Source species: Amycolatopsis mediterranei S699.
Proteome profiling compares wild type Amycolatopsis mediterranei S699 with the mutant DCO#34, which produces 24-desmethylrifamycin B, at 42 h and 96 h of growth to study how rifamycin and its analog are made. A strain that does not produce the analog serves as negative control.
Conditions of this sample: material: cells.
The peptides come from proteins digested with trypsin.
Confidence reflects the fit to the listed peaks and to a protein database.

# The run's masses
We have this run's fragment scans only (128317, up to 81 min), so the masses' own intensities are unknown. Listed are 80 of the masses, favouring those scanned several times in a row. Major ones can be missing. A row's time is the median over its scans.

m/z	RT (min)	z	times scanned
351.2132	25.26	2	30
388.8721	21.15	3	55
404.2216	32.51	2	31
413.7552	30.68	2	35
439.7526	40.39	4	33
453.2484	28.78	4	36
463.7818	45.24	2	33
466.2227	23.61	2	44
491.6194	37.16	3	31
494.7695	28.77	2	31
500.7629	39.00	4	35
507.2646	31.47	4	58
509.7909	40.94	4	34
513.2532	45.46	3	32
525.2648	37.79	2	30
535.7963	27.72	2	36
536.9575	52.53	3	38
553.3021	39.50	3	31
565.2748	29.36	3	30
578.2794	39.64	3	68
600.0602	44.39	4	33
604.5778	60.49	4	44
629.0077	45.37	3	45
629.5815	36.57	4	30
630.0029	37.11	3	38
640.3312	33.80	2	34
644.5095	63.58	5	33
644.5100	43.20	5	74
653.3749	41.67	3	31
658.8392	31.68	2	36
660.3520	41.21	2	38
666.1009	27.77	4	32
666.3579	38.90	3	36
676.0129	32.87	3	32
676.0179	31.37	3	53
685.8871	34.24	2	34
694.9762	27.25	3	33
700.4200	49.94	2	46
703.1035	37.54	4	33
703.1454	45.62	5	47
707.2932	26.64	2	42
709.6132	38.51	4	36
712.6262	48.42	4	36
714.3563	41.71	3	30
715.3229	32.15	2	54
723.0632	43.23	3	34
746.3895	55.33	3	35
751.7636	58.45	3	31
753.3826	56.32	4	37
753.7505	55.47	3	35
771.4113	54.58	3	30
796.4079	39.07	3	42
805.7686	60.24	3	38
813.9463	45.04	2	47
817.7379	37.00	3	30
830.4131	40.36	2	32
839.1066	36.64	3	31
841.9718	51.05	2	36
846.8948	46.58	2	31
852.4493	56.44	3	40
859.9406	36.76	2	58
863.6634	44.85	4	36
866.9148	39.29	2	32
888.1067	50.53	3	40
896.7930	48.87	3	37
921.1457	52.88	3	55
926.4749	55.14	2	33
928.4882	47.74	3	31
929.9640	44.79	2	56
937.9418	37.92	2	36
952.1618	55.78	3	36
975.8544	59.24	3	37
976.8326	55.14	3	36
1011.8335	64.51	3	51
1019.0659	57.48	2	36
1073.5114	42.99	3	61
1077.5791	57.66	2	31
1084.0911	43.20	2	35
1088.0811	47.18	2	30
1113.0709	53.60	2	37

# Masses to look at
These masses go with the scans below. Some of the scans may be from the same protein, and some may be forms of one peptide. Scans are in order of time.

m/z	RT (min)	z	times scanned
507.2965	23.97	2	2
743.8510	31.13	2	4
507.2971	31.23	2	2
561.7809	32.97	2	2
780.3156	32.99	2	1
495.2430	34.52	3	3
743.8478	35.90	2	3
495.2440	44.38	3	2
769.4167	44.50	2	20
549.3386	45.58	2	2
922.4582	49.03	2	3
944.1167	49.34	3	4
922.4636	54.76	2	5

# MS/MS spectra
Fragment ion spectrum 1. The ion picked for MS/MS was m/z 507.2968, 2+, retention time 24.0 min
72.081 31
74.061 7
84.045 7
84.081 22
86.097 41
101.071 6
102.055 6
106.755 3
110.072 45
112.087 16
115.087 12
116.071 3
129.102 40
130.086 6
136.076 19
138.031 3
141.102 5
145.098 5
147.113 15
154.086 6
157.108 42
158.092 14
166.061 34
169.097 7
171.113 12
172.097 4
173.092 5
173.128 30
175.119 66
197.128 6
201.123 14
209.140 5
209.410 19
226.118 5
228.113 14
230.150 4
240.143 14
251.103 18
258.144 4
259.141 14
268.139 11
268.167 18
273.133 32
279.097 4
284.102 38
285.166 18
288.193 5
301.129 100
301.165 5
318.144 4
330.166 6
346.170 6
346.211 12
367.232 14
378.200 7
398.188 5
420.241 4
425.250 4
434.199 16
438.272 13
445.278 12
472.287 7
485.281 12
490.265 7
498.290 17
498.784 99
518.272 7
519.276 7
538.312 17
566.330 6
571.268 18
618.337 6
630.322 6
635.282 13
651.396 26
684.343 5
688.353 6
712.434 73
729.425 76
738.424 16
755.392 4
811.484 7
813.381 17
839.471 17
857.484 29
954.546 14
Assigned peaks: y1 (175.12), y7 (729.43), y8 (857.48), b2 (285.17), b5 (538.31), b6 (651.40), b7 (738.42), b8 (839.47), b8(2+) (420.24), y1-18 (157.11), y1-17 (158.09), y2-17 (259.14), y3-17 (346.17), b2-17 (268.14), a8 (811.48), precursor-18(2+) (498.29), precursor-17(2+) (498.78), int. PGVI (367.23), imm. V (72.08), imm. T (74.06), imm. Q-17 (84.05), imm. L/I (86.10), imm. Q (101.07), imm. R-17 (112.09)
Proposed sequence: RQPGVISTR
Est. probability: 99%
From: Peptide methionine sulfoxide reductase MsrA (msrA, A0A9R0P1N0)

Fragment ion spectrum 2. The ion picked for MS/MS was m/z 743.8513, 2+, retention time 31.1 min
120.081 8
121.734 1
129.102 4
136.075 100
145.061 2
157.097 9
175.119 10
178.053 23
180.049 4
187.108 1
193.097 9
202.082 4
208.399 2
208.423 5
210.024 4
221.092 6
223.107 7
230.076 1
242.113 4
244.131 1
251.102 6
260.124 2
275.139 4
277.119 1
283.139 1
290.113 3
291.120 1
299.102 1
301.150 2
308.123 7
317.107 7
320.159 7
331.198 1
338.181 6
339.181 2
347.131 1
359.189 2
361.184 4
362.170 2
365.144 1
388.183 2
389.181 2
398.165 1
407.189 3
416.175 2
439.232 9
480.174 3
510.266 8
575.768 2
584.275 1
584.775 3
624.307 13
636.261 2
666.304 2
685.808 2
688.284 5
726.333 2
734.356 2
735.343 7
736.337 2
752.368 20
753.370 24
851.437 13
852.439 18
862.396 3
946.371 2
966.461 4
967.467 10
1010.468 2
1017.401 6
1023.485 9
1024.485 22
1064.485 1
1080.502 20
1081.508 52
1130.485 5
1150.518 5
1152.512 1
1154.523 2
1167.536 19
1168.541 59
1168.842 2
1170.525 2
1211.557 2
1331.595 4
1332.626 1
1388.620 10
Assigned peaks: y1 (175.12), y2 (338.18), y3 (439.23), y4 (510.27), y5 (624.31), y6 (752.37), y7 (851.44), y8 (966.46), y9 (1023.49), y10 (1080.50), y11 (1167.54), y11(2+) (584.28), b2 (157.10), b3 (320.16), b4 (407.19), b7 (636.26), y6-18 (734.36), y11-17 (1150.52), y13-17(2+) (685.81), b4-18 (389.18), a2 (129.10), int. SG (145.06), int. GY-28 (193.10), int. SGG (202.08), int. GY (221.09), int. YS-28 (223.11), int. GGD (230.08), int. YS (251.10), int. GYS-18 (290.11), int. GYS (308.12), int. SGGD (317.11), int. GYSG (365.14), imm. Y (136.08)
Proposed sequence: VGYSGGDVQNATYR
Est. probability: 99%
From: Peptide methionine sulfoxide reductase MsrA (msrA, A0A9R0P1N0)
Further peaks fit a co-eluting peptide: STAVLAEEPDDGER, charge 2, m/z 744.85; its peaks: b3 (260.12), y3 (361.18), y6 (688.28), y8 (946.37)

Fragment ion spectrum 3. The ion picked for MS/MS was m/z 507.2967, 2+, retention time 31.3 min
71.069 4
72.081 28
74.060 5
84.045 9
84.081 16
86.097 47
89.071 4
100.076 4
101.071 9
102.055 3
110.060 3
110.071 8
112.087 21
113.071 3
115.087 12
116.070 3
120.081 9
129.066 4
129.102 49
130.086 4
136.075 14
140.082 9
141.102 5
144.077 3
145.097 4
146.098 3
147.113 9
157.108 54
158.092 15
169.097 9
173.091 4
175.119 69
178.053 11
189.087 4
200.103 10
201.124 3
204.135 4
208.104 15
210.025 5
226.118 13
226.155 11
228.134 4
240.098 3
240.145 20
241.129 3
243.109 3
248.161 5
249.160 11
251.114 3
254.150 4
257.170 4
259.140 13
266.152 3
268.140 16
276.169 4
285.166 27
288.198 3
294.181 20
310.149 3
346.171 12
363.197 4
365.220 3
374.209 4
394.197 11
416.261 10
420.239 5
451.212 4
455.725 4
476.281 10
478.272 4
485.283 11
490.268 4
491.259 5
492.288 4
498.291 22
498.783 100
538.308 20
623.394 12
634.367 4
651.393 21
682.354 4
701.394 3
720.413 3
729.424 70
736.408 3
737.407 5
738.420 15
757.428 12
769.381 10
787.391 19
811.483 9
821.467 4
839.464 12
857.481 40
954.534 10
The same precursor as scan 1, but 7 min later. Shared peaks include that scan's b5, b6, b7, b8, b8(2+), y1, y7 and y8.
Assigned peaks: y1 (175.12), y2 (276.17), y3 (363.20), y4 (476.28), y7 (729.42), y7(2+) (365.22), y8 (857.48), b2 (285.17), b5 (538.31), b6 (651.39), b7 (738.42), b8 (839.46), b8(2+) (420.24), y1-18 (157.11), y1-17 (158.09), y2-17 (259.14), y3-17 (346.17), b2-17 (268.14), b6-17 (634.37), b7-18 (720.41), b8-18 (821.47), a2 (257.17), a6 (623.39), precursor-18(2+) (498.29), precursor-17(2+) (498.78), int. ST (189.09), int. IS (201.12), int. QP (226.12), int. PGV (254.15), imm. V (72.08), imm. T (74.06), imm. Q-17 (84.05), imm. L/I (86.10), imm. Q (101.07), imm. R-17 (112.09)
Proposed sequence: RQPGVISTR
Est. probability: 99%
From: Peptide methionine sulfoxide reductase MsrA (msrA, A0A9R0P1N0)

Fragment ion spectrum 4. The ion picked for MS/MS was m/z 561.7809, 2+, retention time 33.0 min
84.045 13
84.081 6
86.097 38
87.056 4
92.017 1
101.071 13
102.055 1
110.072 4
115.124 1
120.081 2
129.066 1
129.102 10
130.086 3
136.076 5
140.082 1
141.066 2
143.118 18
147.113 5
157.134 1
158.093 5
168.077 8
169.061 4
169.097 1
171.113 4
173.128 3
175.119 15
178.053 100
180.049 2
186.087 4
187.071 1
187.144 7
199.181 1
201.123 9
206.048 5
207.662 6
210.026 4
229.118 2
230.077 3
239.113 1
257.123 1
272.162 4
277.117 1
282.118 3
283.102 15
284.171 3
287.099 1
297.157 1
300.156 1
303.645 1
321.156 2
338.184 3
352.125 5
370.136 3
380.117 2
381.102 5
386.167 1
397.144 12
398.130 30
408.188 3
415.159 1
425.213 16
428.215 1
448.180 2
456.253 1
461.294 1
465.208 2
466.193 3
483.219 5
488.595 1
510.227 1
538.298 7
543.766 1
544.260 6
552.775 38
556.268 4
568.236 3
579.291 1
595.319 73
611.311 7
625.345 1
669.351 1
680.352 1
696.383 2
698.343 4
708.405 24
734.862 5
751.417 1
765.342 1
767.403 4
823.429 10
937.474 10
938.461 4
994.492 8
Assigned peaks: y1 (175.12), y2 (338.18), y3 (425.21), y4 (538.30), y5 (595.32), y6 (708.41), y7 (823.43), y8 (937.47), y9 (994.49), b2 (186.09), b4 (415.16), b7 (698.34), y2-17 (321.16), y3-17 (408.19), b2-18 (168.08), b2-17 (169.06), b3-18 (282.12), b3-17 (283.10), b4-18 (397.14), b4-17 (398.13), b5-18 (510.23), b6-17 (568.24), a1 (101.07), a2 (158.09), precursor-18(2+) (552.78), int. IG-28 (143.12), int. IG (171.11), int. LS-28 (173.13), int. LS (201.12), int. DI (229.12), int. ND (230.08), int. GND (287.10), imm. Q-17 (84.05), imm. L/I (86.10), imm. N (87.06), imm. Y (136.08)
Proposed sequence: QGNDIGLSYR
Est. probability: 99%
From: Peptide methionine sulfoxide reductase MsrA (msrA, A0A9R0P1N0)

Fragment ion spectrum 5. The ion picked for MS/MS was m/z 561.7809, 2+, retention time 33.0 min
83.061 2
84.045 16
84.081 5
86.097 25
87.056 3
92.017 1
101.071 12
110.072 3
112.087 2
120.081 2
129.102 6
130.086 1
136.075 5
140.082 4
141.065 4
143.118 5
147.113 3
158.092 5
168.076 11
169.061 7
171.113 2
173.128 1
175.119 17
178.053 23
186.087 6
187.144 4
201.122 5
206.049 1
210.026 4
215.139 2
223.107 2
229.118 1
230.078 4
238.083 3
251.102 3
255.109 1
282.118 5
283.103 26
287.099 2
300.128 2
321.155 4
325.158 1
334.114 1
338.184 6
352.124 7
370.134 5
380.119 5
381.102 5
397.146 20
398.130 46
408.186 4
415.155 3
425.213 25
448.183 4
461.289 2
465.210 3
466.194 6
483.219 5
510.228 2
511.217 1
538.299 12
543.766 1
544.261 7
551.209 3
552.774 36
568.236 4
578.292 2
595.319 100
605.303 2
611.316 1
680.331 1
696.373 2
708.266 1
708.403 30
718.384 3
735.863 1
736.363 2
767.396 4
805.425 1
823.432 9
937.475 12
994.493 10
The same precursor as scan 4 and at about the same time. The peaks in common include that scan's y2, y3, y4, y5, y6, y7, y8 and y9.
Assigned peaks: y1 (175.12), y2 (338.18), y3 (425.21), y4 (538.30), y5 (595.32), y6 (708.40), y7 (823.43), y8 (937.48), y9 (994.49), b2 (186.09), b3 (300.13), b4 (415.16), y2-17 (321.16), y3-17 (408.19), y5-17 (578.29), y7-18 (805.43), b2-18 (168.08), b2-17 (169.06), b3-18 (282.12), b3-17 (283.10), b4-18 (397.15), b4-17 (398.13), b5-18 (510.23), b5-17 (511.22), b6-17 (568.24), b7-18 (680.33), a1 (101.07), a2 (158.09), precursor-18(2+) (552.77), int. IG-28 (143.12), int. IG (171.11), int. LS-28 (173.13), int. LS (201.12), int. SY-28 (223.11), int. DI (229.12), int. ND (230.08), int. SY (251.10), int. GND (287.10), imm. Q-17 (84.05), imm. L/I (86.10), imm. N (87.06), imm. R-17 (112.09), imm. Y (136.08)
Proposed sequence: QGNDIGLSYR
Est. probability: 99%
From: Peptide methionine sulfoxide reductase MsrA (msrA, A0A9R0P1N0)

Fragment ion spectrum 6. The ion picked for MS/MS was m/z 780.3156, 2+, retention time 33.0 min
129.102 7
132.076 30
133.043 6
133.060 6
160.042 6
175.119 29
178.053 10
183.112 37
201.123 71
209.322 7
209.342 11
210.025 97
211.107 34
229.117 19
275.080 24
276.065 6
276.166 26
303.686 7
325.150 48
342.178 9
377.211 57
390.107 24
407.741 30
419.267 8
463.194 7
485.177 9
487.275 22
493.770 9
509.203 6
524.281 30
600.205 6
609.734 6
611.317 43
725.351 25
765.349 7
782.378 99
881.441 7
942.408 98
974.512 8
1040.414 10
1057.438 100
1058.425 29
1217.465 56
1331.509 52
Assigned peaks: none
Proposed sequence: none found

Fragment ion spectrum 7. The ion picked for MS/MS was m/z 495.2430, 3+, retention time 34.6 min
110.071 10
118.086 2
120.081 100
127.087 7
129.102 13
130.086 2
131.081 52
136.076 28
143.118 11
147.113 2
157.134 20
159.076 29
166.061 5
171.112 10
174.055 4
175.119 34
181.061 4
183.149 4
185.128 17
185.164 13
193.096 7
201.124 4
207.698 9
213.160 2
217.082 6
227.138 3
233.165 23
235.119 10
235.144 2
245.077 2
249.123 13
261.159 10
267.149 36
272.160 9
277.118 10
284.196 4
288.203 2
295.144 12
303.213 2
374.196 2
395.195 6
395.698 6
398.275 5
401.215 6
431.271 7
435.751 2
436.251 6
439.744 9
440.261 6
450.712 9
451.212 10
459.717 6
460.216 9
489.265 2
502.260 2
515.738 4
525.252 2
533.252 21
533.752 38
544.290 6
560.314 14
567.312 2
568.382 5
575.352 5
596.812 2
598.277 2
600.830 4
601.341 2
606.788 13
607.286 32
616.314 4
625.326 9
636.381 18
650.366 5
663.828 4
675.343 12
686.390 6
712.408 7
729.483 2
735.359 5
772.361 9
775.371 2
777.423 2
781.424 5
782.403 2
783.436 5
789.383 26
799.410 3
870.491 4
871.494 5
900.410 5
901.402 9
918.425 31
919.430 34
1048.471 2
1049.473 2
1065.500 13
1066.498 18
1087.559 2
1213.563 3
Assigned peaks: y1 (175.12), y2 (303.21), y3 (431.27), y4 (560.31), y5 (675.34), y6 (789.38), y6(2+) (395.20), y7 (918.43), y7(2+) (459.72), y8 (1065.50), y8(2+) (533.25), y9(2+) (606.79), b2 (159.08), b3 (272.16), y6-17 (772.36), y7-18 (900.41), y7-17 (901.40), y7-18(2+) (450.71), y8-17 (1048.47), y9-17(2+) (598.28), b4-18 (401.22), a2 (131.08), int. AI-28 (157.13), int. AI (185.13), int. DE-28 (217.08), int. IF-28 (233.17), int. DE (245.08), int. FE-28 (249.12), int. IF (261.16), int. FF-28 (267.15), int. FE (277.12), int. FF (295.14), imm. F (120.08), y7-18(2+) 13C (451.21), y7 13C (919.43), y8-17 13C (1049.47)
Proposed sequence: SAIFFENDEQKR
Est. probability: 99%
From: Peptide methionine sulfoxide reductase MsrA (msrA, A0A9R0P1N0)

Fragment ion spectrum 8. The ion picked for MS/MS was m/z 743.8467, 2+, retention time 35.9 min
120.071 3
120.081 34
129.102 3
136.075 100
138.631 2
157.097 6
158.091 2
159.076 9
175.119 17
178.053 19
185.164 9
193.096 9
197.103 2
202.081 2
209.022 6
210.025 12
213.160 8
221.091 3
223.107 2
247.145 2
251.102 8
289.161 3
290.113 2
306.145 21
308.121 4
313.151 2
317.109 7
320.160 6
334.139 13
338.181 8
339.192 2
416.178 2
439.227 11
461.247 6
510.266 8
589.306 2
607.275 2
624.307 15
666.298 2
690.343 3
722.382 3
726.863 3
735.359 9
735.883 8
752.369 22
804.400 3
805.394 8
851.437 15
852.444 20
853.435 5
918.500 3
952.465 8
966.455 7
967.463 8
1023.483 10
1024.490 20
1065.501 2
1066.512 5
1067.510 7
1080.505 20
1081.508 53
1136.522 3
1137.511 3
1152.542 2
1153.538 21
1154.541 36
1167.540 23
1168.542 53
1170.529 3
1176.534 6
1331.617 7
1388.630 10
The same precursor as scan 2, but 5 min later. Recurring here: that scan's y4, y5, y6, y7, y8, y9, y10 and y11.
Assigned peaks: y1 (175.12), y2 (338.18), y3 (439.23), y4 (510.27), y5 (624.31), y6 (752.37), y7 (851.44), y8 (966.46), y9 (1023.48), y10 (1080.51), y11 (1167.54), b2 (157.10), b3 (320.16), y1-17 (158.09), a2 (129.10), int. SGG (202.08), int. SGGD (317.11), imm. Y (136.08), y8 13C (967.46)
Proposed sequence: VGYSGGDVQNATYR
Est. probability: 99%
From: Peptide methionine sulfoxide reductase MsrA (msrA, A0A9R0P1N0)

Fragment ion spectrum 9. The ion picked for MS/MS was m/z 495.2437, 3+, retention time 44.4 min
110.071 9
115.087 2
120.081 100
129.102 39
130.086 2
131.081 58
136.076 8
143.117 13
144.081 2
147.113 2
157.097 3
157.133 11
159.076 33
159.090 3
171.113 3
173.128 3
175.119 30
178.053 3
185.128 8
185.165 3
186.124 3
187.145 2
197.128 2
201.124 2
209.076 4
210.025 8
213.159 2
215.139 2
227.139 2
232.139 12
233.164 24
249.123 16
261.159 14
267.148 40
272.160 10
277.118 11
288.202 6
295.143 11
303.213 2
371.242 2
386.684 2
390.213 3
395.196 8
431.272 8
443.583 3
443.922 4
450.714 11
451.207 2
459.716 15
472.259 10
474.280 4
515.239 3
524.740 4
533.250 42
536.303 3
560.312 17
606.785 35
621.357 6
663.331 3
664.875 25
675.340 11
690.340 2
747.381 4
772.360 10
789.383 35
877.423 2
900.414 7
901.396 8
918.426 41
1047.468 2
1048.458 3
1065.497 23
Same precursor as scan 7, but 10 min later. The peaks in common include that scan's y5, y6, y6(2+), y7, y7(2+), y8, y8(2+) and y9(2+).
Assigned peaks: y1 (175.12), y2 (303.21), y3 (431.27), y4 (560.31), y5 (675.34), y6 (789.38), y6(2+) (395.20), y7 (918.43), y7(2+) (459.72), y8 (1065.50), y8(2+) (533.25), y9(2+) (606.79), y10(2+) (663.33), b2 (159.08), b3 (272.16), y6-17 (772.36), y6-17(2+) (386.68), y7-18 (900.41), y7-17 (901.40), y7-18(2+) (450.71), y7-17(2+) (451.21), y8-17 (1048.46), y8-17(2+) (524.74), a2 (131.08), int. AI-28 (157.13), int. AI (185.13), int. IF-28 (233.16), int. FE-28 (249.12), int. IF (261.16), int. FF-28 (267.15), int. FE (277.12), int. FF (295.14), imm. F (120.08)
Proposed sequence: SAIFFENDEQKR
Est. probability: 99%
From: Peptide methionine sulfoxide reductase MsrA (msrA, A0A9R0P1N0)

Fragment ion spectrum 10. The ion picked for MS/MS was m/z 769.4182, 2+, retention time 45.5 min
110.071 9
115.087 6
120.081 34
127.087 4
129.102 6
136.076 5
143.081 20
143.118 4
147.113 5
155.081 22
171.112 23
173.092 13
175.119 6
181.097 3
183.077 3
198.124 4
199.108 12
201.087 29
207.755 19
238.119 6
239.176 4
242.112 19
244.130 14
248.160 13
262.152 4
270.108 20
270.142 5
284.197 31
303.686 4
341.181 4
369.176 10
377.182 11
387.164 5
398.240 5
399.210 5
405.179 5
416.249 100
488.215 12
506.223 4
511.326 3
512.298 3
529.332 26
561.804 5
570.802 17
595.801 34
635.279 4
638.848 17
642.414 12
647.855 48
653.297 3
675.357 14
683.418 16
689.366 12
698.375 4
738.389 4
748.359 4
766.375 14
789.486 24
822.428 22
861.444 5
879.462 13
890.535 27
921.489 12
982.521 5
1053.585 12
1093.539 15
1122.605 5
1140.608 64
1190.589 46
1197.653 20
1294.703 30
Assigned peaks: y1 (147.11), y2 (248.16), y4 (416.25), y5 (529.33), y6 (642.41), y7 (789.49), y8 (890.54), y9 (1053.59), y11 (1197.65), y12 (1294.70), y12(2+) (647.86), y13(2+) (698.38), b2 (143.08), b3 (244.13), b4 (341.18), y1-18 (129.10), y4-18 (398.24), y5-18 (511.33), y10-18 (1122.61), y10-18(2+) (561.80), y12-18(2+) (638.85), y13-18(2+) (689.37), a2 (115.09), int. PG-28 (127.09), int. PG (155.08), int. TP-28 (171.11), int. AT (173.09), int. TP-18 (181.10), int. TP (199.11), int. PGS (242.11), int. ATP (270.14), int. PGSY (405.18), int. PGSYT (506.22), imm. F (120.08), imm. Y (136.08)
Proposed sequence: AATPGSYTFILPATK
Est. probability: 99%
From: Translation factor (RAM_35300, A0A9R0P398)
Further peaks fit a co-eluting peptide: EAFPGDVFYLHSR, charge 2, m/z 769.37; its peaks: y1 (175.12), b2 (201.09), y2 (262.15), y3 (399.21), y5 (675.36), y6 (822.43), y7 (921.49), y9 (1093.54), y10 (1190.59)

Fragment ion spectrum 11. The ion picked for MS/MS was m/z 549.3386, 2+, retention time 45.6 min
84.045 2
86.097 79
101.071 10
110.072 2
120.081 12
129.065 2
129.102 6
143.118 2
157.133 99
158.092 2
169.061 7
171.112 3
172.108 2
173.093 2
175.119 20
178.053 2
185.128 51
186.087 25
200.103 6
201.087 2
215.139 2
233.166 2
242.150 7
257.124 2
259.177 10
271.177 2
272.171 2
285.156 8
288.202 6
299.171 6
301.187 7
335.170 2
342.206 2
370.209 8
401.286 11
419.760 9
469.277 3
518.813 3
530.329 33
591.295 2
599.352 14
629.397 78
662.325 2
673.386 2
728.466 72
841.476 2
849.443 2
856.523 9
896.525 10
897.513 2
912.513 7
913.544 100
Assigned peaks: y1 (175.12), y2 (288.20), y3 (401.29), y4 (530.33), y5 (629.40), y6 (728.47), y7 (856.52), y8 (913.54), b2 (185.13), b3 (242.15), b4 (370.21), b5 (469.28), y1-17 (158.09), y2-17 (271.18), y7-18(2+) (419.76), y8-17 (896.53), a2 (157.13), int. LG-28 (143.12), int. LG (171.11), int. GQ (186.09), int. GQV (285.16), int. LGQ (299.17), imm. E-18 (84.05), imm. L/I (86.10), imm. Q (101.07)
Proposed sequence: ALGQVVEILR
Est. probability: 99%
From: Translation factor (RAM_35300, A0A9R0P398)

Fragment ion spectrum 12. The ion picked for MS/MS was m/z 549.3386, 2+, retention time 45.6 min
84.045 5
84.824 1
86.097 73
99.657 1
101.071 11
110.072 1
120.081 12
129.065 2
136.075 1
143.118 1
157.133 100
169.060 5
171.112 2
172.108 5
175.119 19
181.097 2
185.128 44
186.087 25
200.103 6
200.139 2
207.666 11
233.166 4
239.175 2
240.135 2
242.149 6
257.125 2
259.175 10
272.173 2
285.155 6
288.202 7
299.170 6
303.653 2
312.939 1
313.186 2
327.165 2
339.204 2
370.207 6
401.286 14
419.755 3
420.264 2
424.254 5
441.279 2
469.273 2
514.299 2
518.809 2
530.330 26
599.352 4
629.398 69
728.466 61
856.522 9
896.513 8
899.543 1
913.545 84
Same precursor as scan 11 and at about the same time. Shared peaks include scan 11's y1, y2, y3, y4, y5, y6, y7 and y8.
Assigned peaks: y1 (175.12), y2 (288.20), y3 (401.29), y4 (530.33), y5 (629.40), y6 (728.47), y7 (856.52), y8 (913.55), b2 (185.13), b3 (242.15), b4 (370.21), b5 (469.27), y8-17 (896.51), a2 (157.13), a5 (441.28), int. LG-28 (143.12), int. LG (171.11), int. GQ (186.09), int. GQV (285.16), int. LGQ (299.17), imm. E-18 (84.05), imm. L/I (86.10), imm. Q (101.07)
Proposed sequence: ALGQVVEILR
Est. probability: 99%
From: Translation factor (RAM_35300, A0A9R0P398)

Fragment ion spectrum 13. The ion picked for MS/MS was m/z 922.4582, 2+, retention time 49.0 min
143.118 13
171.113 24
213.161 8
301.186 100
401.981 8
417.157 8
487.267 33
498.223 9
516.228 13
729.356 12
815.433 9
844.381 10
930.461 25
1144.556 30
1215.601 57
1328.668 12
Assigned peaks: y3 (301.19), y4 (487.27), y8 (815.43), y9 (930.46), y11 (1144.56), y12 (1215.60), y13 (1328.67), b2 (171.11), b5 (516.23), b5-18 (498.22), a2 (143.12), int. AEDT (417.16)
Proposed sequence: VAEDTIADVDASGLWPGK
Est. probability: 90%
From: Peptide methionine sulfoxide reductase MsrA (msrA, A0A9R0P1N0)

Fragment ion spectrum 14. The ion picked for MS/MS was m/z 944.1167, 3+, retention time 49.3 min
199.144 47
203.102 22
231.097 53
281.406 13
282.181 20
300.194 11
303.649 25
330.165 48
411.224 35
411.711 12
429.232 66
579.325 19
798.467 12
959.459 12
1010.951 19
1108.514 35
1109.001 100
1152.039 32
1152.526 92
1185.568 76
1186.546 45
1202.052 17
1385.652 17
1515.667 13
Assigned peaks: y4 (579.33), y6(2+) (411.71), y7 (959.46), y9 (1185.57), y11 (1385.65), y18(2+) (1108.51), y19(2+) (1152.04), b2 (199.14), b3 (300.19), b4 (429.23), b3-18 (282.18), b4-18 (411.22), int. TE-28 (203.10), int. TE (231.10), int. VTE (330.17)
Proposed sequence: VVTEVSPVGDFWEAEPEHQDYLQR
Est. probability: 90%
From: Peptide methionine sulfoxide reductase MsrA (msrA, A0A9R0P1N0)

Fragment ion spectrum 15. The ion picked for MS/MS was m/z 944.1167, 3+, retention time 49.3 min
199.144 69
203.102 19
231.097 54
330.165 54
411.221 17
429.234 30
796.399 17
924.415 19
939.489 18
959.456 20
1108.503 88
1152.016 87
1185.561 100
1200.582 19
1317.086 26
The same precursor as scan 14 and at about the same time. Recurring here: that scan's b2, b4, y7, y9, y18(2+) and y19(2+).
Assigned peaks: y7 (959.46), y9 (1185.56), y14(2+) (924.42), y18(2+) (1108.50), y19(2+) (1152.02), b2 (199.14), b4 (429.23), b4-18 (411.22), int. TE-28 (203.10), int. TE (231.10), int. VTE (330.17)
Proposed sequence: VVTEVSPVGDFWEAEPEHQDYLQR
Est. probability: 90%
From: Peptide methionine sulfoxide reductase MsrA (msrA, A0A9R0P1N0)

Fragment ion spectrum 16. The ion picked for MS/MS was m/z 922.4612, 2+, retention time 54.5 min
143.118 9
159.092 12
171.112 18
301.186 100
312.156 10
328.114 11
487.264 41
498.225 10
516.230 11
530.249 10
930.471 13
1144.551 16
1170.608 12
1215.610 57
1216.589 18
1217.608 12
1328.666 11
Same precursor as scan 13, but 5 min later. The peaks in common include scan 13's b2, b5, y3, y4, y9, y11, y12 and y13.
Assigned peaks: y3 (301.19), y4 (487.26), y9 (930.47), y11 (1144.55), y12 (1215.61), y13 (1328.67), b2 (171.11), b5 (516.23), b5-18 (498.23), a2 (143.12), imm. W (159.09)
Proposed sequence: VAEDTIADVDASGLWPGK
Est. probability: 90%
From: Peptide methionine sulfoxide reductase MsrA (msrA, A0A9R0P1N0)

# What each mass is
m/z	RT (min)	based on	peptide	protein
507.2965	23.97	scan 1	RQPGVISTR	msrA
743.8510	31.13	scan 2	VGYSGGDVQNATYR	msrA
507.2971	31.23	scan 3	RQPGVISTR	msrA
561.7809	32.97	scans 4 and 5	QGNDIGLSYR	msrA
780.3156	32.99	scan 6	unlabelled	-
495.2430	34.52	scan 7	SAIFFENDEQKR	msrA
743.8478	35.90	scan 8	VGYSGGDVQNATYR	msrA
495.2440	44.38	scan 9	SAIFFENDEQKR	msrA
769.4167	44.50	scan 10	AATPGSYTFILPATK	Translation factor (A0A9R0P398)
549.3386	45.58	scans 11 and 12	ALGQVVEILR	Translation factor (A0A9R0P398)
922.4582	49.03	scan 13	VAEDTIADVDASGLWPGK	msrA
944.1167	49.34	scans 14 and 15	VVTEVSPVGDFWEAEPEHQDYLQR	msrA
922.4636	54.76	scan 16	VAEDTIADVDASGLWPGK	msrA

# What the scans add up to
- Scans 1, 2, 3, 4, 5, 7, 8, 9, 13, 14, 15 and 16: 6 peptides of Peptide methionine sulfoxide reductase MsrA (msrA, A0A9R0P1N0). These scans cover residues 24-46 and 85-148 of its 171 residues.
- Scans 10, 11 and 12: 2 peptides of Translation factor (RAM_35300, A0A9R0P398). These scans cover residues 16-25 and 91-105 of its 206 residues.